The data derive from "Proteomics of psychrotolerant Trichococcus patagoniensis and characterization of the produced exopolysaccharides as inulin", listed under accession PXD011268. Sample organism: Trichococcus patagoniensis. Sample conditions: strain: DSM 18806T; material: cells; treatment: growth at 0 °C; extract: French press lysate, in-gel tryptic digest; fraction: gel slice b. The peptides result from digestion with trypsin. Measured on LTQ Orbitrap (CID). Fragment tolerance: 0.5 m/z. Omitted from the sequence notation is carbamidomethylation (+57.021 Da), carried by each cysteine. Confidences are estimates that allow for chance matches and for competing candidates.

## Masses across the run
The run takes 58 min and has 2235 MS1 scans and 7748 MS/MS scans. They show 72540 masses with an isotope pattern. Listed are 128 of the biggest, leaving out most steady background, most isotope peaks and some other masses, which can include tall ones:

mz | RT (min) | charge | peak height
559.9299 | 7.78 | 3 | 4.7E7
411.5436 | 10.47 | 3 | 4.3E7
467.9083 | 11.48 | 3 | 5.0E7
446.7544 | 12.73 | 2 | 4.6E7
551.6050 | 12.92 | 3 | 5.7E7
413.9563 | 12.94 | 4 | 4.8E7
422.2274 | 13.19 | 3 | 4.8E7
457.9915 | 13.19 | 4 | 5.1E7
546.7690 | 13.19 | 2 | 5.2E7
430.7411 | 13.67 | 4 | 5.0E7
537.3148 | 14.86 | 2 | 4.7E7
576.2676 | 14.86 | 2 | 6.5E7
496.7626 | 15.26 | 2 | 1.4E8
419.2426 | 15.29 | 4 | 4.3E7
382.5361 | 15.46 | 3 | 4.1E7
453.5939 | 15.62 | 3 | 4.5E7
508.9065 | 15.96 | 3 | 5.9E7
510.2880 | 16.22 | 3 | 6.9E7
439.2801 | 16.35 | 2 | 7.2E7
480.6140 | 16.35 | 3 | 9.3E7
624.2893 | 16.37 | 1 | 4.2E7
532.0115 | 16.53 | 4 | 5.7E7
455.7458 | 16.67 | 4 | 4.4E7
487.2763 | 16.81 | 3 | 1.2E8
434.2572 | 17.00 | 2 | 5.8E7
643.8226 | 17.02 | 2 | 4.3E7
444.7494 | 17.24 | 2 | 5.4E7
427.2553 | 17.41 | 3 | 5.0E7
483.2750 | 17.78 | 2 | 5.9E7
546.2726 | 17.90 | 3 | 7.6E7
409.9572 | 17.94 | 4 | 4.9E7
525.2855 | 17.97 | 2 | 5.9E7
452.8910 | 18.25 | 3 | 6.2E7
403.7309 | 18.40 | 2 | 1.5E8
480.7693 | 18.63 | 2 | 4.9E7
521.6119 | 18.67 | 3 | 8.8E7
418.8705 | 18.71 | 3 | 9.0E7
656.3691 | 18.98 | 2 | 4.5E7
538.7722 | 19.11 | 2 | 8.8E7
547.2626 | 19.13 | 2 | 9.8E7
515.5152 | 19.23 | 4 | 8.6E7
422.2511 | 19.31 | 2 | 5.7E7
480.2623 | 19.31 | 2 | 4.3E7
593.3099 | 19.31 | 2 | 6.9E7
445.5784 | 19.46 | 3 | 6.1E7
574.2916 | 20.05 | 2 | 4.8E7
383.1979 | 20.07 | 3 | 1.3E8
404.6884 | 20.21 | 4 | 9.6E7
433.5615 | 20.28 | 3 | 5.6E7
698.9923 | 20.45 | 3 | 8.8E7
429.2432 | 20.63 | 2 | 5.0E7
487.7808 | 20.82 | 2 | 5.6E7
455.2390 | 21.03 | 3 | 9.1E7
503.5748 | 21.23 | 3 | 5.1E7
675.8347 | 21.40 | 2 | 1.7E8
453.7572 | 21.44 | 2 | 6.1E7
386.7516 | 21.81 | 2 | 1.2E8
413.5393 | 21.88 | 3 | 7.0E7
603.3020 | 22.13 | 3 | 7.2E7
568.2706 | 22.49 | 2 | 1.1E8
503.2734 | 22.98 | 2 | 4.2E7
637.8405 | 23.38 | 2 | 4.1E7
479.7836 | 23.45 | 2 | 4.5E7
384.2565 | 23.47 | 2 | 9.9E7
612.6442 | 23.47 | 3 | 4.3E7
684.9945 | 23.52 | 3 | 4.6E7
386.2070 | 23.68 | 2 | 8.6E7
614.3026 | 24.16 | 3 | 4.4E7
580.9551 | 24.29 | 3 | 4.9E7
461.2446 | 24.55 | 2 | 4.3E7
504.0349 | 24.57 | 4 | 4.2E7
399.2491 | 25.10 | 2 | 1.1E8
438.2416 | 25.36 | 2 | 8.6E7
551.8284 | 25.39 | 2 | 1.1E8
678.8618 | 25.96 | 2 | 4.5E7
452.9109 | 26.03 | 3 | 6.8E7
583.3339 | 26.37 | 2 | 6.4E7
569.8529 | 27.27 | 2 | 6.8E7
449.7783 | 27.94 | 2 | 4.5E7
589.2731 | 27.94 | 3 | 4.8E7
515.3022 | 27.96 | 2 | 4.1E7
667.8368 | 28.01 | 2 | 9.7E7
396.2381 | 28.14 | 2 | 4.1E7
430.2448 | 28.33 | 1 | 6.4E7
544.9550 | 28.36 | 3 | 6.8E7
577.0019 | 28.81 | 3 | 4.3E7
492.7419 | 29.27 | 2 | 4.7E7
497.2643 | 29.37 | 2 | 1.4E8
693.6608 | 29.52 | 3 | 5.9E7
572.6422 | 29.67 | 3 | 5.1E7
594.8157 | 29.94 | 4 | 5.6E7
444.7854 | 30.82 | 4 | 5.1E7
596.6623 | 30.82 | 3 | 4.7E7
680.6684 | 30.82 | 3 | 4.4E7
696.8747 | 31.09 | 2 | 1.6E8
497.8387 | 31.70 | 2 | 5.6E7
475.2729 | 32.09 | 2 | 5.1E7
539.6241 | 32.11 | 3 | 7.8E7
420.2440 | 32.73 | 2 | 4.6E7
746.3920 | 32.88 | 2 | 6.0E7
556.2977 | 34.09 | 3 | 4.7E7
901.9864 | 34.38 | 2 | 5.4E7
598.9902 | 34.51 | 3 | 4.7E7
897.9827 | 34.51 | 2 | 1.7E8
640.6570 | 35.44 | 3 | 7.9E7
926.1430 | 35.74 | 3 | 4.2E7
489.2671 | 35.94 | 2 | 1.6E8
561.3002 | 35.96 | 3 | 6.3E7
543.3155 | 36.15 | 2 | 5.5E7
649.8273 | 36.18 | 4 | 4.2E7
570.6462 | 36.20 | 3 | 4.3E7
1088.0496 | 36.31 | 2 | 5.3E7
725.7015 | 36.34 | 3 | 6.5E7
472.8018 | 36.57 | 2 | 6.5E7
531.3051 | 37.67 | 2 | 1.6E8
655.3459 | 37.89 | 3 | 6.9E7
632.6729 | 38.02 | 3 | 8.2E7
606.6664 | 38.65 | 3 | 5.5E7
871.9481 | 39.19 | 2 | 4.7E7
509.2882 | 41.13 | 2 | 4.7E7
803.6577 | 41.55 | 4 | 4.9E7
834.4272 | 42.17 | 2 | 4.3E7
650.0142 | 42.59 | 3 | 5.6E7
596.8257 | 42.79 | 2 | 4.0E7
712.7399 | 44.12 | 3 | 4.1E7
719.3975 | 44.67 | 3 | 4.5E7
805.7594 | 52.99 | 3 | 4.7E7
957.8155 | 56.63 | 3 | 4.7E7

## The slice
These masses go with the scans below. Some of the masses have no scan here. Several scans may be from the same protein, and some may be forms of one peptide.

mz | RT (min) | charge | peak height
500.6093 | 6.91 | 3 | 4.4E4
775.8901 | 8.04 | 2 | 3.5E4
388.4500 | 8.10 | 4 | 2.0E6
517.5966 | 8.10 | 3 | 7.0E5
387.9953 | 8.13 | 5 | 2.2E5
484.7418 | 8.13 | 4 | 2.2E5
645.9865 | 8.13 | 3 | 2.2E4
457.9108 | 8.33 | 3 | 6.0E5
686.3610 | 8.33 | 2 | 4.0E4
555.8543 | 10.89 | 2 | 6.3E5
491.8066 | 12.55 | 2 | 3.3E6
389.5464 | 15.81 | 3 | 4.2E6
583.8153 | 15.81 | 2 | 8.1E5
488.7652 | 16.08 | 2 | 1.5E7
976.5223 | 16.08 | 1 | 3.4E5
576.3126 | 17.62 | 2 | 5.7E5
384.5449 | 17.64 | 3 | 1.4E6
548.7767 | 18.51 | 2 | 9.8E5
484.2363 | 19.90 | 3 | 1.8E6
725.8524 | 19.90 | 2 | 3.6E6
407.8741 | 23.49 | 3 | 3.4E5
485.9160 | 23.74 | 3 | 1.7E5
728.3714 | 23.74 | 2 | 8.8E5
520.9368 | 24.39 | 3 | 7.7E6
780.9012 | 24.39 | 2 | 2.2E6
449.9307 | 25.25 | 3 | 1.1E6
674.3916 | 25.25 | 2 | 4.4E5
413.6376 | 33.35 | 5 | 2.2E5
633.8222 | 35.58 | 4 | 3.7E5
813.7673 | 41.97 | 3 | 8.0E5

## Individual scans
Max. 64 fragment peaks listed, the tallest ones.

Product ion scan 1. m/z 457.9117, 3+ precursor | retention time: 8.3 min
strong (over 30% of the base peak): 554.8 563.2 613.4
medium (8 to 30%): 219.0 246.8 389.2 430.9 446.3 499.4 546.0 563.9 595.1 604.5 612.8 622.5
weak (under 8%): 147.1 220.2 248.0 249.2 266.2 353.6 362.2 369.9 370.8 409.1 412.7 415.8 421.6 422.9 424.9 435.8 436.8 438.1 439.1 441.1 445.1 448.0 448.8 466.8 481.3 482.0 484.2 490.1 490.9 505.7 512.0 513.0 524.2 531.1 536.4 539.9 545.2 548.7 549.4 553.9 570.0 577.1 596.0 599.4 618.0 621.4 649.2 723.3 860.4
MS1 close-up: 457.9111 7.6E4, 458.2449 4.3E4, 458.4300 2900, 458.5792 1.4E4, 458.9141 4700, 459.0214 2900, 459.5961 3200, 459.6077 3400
Peak labels: y4 524.2, y5 595.1, y6 723.3, y6²⁺ 362.2, y7 860.4, y7²⁺ 430.9, y8²⁺ 499.4, y9²⁺ 563.2, y10²⁺ 612.8, b5 649.2, b6²⁺ 389.2, b7²⁺ 424.9, b9²⁺ 548.7, b10²⁺ 613.4, a2 219.0, a4 484.2, y9-NH3²⁺ or y9-H2O²⁺ 554.8, y5 iso1 596.0
Candidate peptides:
1. FVQHHKATFEK | 99%

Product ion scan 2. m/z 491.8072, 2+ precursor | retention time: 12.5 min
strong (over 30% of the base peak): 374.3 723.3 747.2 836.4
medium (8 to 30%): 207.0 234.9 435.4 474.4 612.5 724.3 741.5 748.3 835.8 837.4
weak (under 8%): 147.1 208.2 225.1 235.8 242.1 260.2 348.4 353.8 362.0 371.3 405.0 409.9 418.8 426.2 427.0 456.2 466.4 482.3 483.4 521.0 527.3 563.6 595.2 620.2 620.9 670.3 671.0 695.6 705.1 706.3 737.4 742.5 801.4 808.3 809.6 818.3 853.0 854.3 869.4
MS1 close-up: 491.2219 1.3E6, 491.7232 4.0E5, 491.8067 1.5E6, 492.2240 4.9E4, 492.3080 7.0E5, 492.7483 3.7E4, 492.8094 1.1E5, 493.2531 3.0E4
Peak labels: y1 147.1, y2 260.2, y4 456.2, y5 612.5, y6 741.5, y7 869.4, y7²⁺ 435.4, b4 527.3, b6 723.3, b7 836.4, b2-NH3 225.1, b6 iso1 724.3, y6 iso1 742.5, b7 iso1 837.4
Candidate peptides:
1. LQERPVIK | 99%

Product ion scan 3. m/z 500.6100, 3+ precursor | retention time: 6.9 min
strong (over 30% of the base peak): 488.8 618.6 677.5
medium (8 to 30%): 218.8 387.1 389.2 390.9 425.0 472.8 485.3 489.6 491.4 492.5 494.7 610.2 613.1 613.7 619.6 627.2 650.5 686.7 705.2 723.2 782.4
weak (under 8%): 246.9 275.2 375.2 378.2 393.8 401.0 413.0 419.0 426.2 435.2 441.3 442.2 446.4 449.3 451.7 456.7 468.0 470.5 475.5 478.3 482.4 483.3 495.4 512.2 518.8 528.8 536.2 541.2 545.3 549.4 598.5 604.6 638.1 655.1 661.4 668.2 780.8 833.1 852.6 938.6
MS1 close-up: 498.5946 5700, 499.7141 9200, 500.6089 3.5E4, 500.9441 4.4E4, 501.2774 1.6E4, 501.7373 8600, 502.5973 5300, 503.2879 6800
Against scan 1, this peptide measures about 128.09 Da heavier. Recurring here: scan 1's b6²⁺, b7²⁺ and b10²⁺. Shifted by that mass, divided by the ion's charge: that scan's y5 to 723.2 (y6 here), y9²⁺ to 627.2 (y10²⁺ here).
Peak labels: y2 275.2, y6 723.2, y10²⁺ 627.2, b3 375.2, b4 512.2, b6²⁺ 389.2, b7²⁺ 425.0, b8²⁺ 475.5, b10²⁺ 613.7, y10-H2O²⁺ 618.6
Candidate peptides:
1. FVQHHKATFEKK | 99%

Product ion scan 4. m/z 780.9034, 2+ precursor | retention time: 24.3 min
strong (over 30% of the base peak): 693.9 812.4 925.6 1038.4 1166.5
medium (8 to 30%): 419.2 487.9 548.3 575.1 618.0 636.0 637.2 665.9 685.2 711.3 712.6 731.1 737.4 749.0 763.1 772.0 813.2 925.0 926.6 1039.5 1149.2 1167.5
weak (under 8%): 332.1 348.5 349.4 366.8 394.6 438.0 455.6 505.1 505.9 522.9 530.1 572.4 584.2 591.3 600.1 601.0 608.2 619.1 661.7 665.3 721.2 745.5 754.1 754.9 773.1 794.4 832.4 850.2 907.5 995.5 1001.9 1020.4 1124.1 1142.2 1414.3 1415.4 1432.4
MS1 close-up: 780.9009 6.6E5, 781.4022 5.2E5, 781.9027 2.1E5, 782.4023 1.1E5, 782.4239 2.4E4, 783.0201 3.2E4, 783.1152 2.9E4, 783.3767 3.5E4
Peak labels: y3 332.1, y4 419.2, y5 548.3, y6 711.3, y7 812.4, y8 925.6, y9 1038.4, y10 1166.5, y11²⁺ 665.3, y12²⁺ 693.9, y13²⁺ 737.4, b6 636.0, b8 850.2, y5-H2O 530.1, y7-H2O 794.4, y8-H2O 907.5, y9-H2O 1020.4, b5-H2O 505.1, b7-H2O 731.1, b8-H2O 832.4, b9-H2O 995.5, a6 608.2, precursor-H2O²⁺ 772.0, b6 iso1 637.2, y7 iso1 813.2, y8 iso1 926.6, y9 iso1 1039.5, y10 iso1 1167.5
Candidate peptides:
1. SSGYQILTYESGKK | 99%

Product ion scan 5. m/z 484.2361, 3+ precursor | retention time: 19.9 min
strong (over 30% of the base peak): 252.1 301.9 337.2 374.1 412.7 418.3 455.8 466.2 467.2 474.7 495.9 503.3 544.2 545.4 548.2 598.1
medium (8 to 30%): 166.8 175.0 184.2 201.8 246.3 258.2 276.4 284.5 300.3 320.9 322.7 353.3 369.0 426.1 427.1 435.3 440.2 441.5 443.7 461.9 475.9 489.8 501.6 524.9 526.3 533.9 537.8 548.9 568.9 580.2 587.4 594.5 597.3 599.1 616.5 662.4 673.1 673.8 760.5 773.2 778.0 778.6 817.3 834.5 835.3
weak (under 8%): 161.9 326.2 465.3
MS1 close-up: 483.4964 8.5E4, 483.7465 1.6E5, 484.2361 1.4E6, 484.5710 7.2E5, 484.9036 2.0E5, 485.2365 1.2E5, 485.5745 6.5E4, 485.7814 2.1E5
Peak labels: y1 175.0, y3 374.1, y4 503.3, y4²⁺ 252.1, y6²⁺ 337.2, y9²⁺ 489.8, b6 544.2, b9 835.3, b9²⁺ 418.3, b10²⁺ 474.7, b9-H2O 817.3
Candidate peptides:
1. ANTDAAAYGIEQAR | 99%

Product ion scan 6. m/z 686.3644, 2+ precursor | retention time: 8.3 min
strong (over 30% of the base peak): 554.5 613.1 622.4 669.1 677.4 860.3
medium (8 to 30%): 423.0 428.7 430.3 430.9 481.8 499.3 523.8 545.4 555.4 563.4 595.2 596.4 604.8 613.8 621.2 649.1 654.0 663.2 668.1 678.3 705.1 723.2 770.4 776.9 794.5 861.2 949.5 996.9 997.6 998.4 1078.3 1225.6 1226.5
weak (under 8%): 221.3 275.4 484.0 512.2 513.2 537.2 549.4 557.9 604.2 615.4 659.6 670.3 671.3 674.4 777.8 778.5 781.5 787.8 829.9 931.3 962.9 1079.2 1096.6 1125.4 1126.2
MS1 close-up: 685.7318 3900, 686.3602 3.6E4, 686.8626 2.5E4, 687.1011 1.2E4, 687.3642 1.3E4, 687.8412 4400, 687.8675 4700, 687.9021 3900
Same neutral mass as scan 1, at another charge and at about the same time. The peaks in common include that scan's b5, y5, y6, y7, y7²⁺, y8²⁺ and y9²⁺.
Peak labels: y3 423.0, y5 595.2, y6 723.2, y7 860.3, y7²⁺ 430.9, y8 997.6, y8²⁺ 499.3, y9 1125.4, y9²⁺ 563.4, b4 512.2, b5 649.1, b8 949.5, b9 1096.6, b10 1225.6, b8-H2O 931.3, b9-H2O 1078.3, a4 484.0, y10²⁺ or b10²⁺ 613.1, precursor-H2O²⁺ 677.4, y7 iso1 861.2, b9-H2O iso1 1079.2, y9 iso1 1126.2
Candidate peptides:
1. FVQHHKATFEK | 99%

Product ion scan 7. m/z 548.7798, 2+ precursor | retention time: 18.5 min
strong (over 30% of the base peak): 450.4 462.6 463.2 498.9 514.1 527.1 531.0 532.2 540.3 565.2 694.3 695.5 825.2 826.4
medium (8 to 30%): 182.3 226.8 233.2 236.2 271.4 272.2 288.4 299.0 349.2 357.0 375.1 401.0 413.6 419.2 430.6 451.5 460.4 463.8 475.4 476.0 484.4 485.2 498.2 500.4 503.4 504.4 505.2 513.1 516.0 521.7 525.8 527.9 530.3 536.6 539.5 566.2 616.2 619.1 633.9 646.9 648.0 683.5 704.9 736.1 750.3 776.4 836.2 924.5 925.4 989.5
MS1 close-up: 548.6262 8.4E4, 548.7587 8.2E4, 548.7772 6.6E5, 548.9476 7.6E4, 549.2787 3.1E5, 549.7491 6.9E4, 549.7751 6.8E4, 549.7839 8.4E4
Peak labels: y3 450.4, y4 565.2, y5 694.3, y6 825.2, y7 924.5, y7²⁺ 463.2, y8²⁺ 498.2, b3 272.2, b5 532.2, b5-H2O 514.1, y3 iso1 451.5, y4 iso1 566.2
Candidate peptides:
1. TAVMEDFRK | 99%

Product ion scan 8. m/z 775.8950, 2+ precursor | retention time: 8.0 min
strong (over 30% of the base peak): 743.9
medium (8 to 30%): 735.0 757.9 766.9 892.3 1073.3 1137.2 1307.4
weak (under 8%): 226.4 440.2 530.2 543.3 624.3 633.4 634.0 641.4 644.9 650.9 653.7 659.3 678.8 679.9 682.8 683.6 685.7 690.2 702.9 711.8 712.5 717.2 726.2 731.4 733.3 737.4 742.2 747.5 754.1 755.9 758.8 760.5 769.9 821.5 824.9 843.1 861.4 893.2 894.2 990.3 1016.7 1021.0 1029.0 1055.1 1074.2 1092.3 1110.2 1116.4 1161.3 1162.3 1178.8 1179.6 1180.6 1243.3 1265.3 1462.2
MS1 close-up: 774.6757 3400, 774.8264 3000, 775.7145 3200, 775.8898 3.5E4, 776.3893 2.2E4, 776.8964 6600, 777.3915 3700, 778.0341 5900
Peak labels: y5 530.2, y6 659.3, y8 861.4, y9 990.3, y10 1137.2, y11²⁺ 633.4, y12²⁺ 682.8, y13²⁺ 726.2, b6 690.2, b8 892.3, b10 1092.3, b11 1179.6, b12 1307.4, y6-H2O 641.4, b11-H2O 1161.3, precursor-H2O²⁺ 766.9, b8 iso1 893.2, b11 iso1 1180.6
Candidate peptides:
1. VSVKM[Oxidation]ESDEASKPK | 99%

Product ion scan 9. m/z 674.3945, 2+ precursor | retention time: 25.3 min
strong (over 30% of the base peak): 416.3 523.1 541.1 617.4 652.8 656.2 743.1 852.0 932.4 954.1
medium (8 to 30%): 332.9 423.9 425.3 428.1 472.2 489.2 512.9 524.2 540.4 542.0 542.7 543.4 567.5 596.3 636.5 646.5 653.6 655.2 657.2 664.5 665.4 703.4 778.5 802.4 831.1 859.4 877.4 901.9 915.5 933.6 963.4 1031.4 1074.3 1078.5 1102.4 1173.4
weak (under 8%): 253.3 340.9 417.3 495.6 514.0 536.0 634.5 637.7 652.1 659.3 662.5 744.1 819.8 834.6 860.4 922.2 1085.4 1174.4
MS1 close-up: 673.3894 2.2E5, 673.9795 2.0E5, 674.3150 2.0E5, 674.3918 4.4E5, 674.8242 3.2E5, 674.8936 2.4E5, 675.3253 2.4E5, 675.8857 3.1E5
Peak labels: y4 416.3, y7 703.4, y8 802.4, y9 915.5, y10 1078.5, b8 932.4, b9 1031.4, b10 1102.4, b11 1173.4, b2-NH3 253.3, b10-NH3 1085.4, a5 or y11²⁺ 617.4, precursor-H2O²⁺ 665.4, y4 iso1 417.3, b8 iso1 933.6, b11 iso1 1174.4
Candidate peptides:
1. LRYLVATDVAAR | 99%

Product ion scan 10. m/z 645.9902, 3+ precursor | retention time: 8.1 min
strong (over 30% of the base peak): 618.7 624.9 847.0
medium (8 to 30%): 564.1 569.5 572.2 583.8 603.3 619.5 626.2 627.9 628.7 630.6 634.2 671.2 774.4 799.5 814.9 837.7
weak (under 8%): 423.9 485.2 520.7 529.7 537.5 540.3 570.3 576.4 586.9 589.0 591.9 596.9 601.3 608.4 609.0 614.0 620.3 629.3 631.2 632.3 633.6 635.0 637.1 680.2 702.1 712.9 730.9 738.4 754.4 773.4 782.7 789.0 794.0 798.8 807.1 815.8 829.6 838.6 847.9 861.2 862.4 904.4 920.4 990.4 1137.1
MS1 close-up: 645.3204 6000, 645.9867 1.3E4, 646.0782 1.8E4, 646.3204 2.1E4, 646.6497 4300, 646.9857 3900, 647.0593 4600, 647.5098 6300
Peak labels: y7 774.4, y9 990.4, y10²⁺ 569.5, b4 485.2, b5 572.2, b6 671.2, b7 799.5, b15²⁺ 847.0
Candidate peptides:
1. NDRVSVKM[Oxidation]ESDEASKPK | 99%

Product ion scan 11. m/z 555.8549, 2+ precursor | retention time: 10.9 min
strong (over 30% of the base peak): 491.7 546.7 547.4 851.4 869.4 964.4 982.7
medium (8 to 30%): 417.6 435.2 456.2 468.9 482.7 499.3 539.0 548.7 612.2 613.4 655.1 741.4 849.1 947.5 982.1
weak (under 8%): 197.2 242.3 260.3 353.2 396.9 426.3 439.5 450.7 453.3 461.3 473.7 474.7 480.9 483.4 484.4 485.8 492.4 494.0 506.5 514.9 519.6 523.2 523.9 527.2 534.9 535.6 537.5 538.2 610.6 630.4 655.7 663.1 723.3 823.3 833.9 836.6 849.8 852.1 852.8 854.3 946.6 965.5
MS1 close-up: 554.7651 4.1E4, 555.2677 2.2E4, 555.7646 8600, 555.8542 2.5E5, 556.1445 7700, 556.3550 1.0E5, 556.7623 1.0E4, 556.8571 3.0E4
Against scan 2, this peptide measures about 128.10 Da heavier. Shared peaks include scan 2's y4, y5, y6, y7 and y7²⁺. Shifted by that mass: scan 2's b6 to 851.4 (b7 here), b7 to 964.4 (b8 here).
Peak labels: y4 456.2, y5 612.2, y6 741.4, y7 869.4, y7²⁺ 435.2, y8 982.7, y8²⁺ 491.7, b4 499.3, b7 851.4, b8 964.4, y6-H2O 723.3, b3-NH3 353.2, b8-NH3 947.5, b8²⁺ or y8-H2O²⁺ 482.7, precursor-H2O²⁺ 546.7
Candidate peptides:
1. KLQERPVIK | 99%

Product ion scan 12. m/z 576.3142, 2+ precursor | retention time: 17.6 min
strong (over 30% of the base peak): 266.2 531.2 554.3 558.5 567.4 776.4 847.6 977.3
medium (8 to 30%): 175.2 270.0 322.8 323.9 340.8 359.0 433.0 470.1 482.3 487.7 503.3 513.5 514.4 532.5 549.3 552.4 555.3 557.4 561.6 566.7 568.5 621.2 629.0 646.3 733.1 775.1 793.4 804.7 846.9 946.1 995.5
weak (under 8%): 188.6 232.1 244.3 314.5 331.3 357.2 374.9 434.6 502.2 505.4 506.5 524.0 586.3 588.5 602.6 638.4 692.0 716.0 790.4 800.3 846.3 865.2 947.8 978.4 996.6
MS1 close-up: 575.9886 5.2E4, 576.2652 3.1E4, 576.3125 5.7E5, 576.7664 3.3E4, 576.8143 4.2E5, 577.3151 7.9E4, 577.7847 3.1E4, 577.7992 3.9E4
Peak labels: y1 175.2, y4 531.2, y5 646.3, y5²⁺ 323.9, y6 793.4, y7²⁺ 433.0, y8²⁺ 482.3, b4 359.0, b6 621.2, b9 977.3, y7-H2O 846.3, b3-H2O 270.0, precursor-H2O²⁺ 567.4, b9 iso1 978.4
Candidate peptides:
1. STVAFDTVRR | 99%

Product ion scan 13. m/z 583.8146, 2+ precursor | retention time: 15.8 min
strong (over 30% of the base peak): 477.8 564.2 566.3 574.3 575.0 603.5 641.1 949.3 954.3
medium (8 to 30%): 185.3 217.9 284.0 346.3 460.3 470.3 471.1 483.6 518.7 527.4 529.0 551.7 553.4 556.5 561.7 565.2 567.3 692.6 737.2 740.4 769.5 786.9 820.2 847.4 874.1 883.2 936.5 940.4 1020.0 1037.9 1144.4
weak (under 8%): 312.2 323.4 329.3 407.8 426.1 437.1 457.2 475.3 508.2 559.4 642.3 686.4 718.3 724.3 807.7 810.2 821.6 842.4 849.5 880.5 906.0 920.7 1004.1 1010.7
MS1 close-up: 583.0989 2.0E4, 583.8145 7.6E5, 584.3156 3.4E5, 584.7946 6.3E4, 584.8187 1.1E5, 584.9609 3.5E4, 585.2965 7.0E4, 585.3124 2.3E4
Peak labels: y2 217.9, y5 641.1, y7 883.2, y8 954.3, y8²⁺ 477.8, y9²⁺ 527.4, b3 284.0, b7 820.2, b8 949.3, b5-H2O 508.2, precursor-H2O²⁺ 575.0
Candidate peptides:
1. LVANKYMEAK | 99%

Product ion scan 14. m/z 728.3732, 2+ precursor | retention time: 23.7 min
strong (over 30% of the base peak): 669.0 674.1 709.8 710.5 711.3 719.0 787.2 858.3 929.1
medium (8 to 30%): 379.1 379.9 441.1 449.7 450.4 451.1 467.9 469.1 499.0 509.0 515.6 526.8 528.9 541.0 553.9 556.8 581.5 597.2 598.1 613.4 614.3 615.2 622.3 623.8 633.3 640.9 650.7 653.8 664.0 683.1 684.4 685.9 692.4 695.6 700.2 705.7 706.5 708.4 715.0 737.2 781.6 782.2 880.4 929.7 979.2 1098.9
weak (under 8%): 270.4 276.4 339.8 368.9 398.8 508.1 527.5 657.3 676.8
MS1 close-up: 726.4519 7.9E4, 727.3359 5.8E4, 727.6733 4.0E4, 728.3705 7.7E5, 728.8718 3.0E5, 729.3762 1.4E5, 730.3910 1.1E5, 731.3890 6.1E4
Peak labels: y6 674.1, y7 787.2, y8 858.3, y9 929.1, b7 669.0, b8 782.2, y6-NH3 657.3, b3-NH3 339.8, b5-H2O 509.0, a5 499.0, precursor-H2O²⁺ 719.0
Candidate peptides:
1. LQDAVAALPDDAEK | 90%

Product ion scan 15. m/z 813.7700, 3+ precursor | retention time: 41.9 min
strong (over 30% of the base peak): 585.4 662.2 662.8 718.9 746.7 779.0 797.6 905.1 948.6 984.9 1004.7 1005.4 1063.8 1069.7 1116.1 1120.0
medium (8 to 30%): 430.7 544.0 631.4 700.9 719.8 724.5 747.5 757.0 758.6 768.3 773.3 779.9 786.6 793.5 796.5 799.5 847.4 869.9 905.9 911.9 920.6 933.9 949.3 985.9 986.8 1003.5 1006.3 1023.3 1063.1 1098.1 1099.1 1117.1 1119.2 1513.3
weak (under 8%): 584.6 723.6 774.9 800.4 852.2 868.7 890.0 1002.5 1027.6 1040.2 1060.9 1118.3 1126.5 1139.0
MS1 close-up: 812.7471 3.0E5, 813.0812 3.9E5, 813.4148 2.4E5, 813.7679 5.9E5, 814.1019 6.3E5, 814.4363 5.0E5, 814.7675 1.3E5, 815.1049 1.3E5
Peak labels: y12²⁺ 662.2, y13²⁺ 718.9, y16²⁺ 847.4, y17²⁺ 905.1, y18²⁺ 948.6, y19²⁺ 1005.4, y21²⁺ 1119.2, y21³⁺ 746.7, b6 631.4, b10 1003.5, b17²⁺ 890.0
Candidate peptides:
1. DSVELSDGTVIPTHTLIWTAGVK | 99%

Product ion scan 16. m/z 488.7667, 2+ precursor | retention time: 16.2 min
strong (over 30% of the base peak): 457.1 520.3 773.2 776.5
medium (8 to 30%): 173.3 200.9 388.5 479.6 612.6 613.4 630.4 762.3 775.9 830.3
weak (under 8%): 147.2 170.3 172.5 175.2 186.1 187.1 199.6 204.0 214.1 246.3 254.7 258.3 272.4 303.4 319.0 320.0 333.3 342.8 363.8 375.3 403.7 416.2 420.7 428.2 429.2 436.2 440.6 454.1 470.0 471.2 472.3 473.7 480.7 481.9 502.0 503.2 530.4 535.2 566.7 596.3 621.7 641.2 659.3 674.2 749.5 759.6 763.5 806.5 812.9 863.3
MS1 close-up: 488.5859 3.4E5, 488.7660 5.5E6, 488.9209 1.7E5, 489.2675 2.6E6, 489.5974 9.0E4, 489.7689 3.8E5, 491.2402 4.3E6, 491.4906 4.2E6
Peak labels: y2 204.0, y5 457.1, y6 613.4, y7 776.5, y7²⁺ 388.5, b2 200.9, b4 520.3, b6 674.2, b7 773.2, b8 830.3, y2-H2O 186.1, precursor-H2O²⁺ 479.6
Candidate peptides:
1. SIYRPGVGQ | 99%

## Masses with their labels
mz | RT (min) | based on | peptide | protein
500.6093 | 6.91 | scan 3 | FVQHHKATFEKK | dbpA
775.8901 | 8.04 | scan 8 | VSVKM[Oxidation]ESDEASKPK | dbpA
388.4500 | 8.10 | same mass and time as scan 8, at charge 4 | VSVKM[Oxidation]ESDEASKPK | dbpA
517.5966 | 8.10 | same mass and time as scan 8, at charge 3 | VSVKM[Oxidation]ESDEASKPK | dbpA
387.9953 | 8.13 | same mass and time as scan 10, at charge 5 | NDRVSVKM[Oxidation]ESDEASKPK | dbpA
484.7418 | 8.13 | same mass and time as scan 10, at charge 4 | NDRVSVKM[Oxidation]ESDEASKPK | dbpA
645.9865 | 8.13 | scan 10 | NDRVSVKM[Oxidation]ESDEASKPK | dbpA
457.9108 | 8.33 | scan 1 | FVQHHKATFEK | dbpA
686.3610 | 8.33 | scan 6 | FVQHHKATFEK | dbpA
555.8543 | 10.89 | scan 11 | KLQERPVIK | dbpA
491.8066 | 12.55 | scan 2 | LQERPVIK | dbpA
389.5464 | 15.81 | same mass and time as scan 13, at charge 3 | LVANKYMEAK | NADH:ubiquinone reductase (non-electrogenic) (A0A2T5IJB6)
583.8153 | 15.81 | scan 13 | LVANKYMEAK | NADH:ubiquinone reductase (non-electrogenic) (A0A2T5IJB6)
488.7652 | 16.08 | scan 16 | SIYRPGVGQ | NADH:ubiquinone reductase (non-electrogenic) (A0A2T5IJB6)
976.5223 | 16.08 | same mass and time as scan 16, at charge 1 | SIYRPGVGQ | NADH:ubiquinone reductase (non-electrogenic) (A0A2T5IJB6)
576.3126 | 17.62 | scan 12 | STVAFDTVRR | cysS
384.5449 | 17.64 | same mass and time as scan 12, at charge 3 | STVAFDTVRR | cysS
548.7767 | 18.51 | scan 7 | TAVMEDFRK | dbpA
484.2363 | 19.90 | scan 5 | ANTDAAAYGIEQAR | NADH:ubiquinone reductase (non-electrogenic) (A0A2T5IJB6)
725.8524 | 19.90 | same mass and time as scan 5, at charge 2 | ANTDAAAYGIEQAR | NADH:ubiquinone reductase (non-electrogenic) (A0A2T5IJB6)
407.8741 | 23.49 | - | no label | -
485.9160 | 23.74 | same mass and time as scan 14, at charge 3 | LQDAVAALPDDAEK | cysS
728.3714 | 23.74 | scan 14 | LQDAVAALPDDAEK | cysS
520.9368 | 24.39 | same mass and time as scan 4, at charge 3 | SSGYQILTYESGKK | Zn/Cd-binding protein ZinT (A0A2T5IQG2)
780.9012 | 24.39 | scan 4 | SSGYQILTYESGKK | Zn/Cd-binding protein ZinT (A0A2T5IQG2)
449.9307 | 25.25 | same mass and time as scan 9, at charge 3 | LRYLVATDVAAR | dbpA
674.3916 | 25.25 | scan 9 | LRYLVATDVAAR | dbpA
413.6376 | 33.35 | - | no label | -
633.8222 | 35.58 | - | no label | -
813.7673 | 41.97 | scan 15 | DSVELSDGTVIPTHTLIWTAGVK | NADH:ubiquinone reductase (non-electrogenic) (A0A2T5IJB6)

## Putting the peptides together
- Scans 1, 2, 3, 6, 7, 8, 9, 10 and 11: 8 peptides of ATP-dependent RNA helicase DbpA (dbpA, A0A2T5IB93). These scans cover residues 201-217, 283-291, 294-305 and 376-395 of its 482 residues.
- Scans 5, 13, 15 and 16: 4 peptides of NADH:ubiquinone reductase (non-electrogenic) (C8U37_11119, A0A2T5IJB6). These scans cover residues 243-279, 283-292 and 614-622 of its 622 residues.
- Scans 12 and 14: 2 peptides of Cysteine--tRNA ligase (cysS, A0A2T5IJH0). These scans cover residues 43-52 and 335-348 of its 470 residues.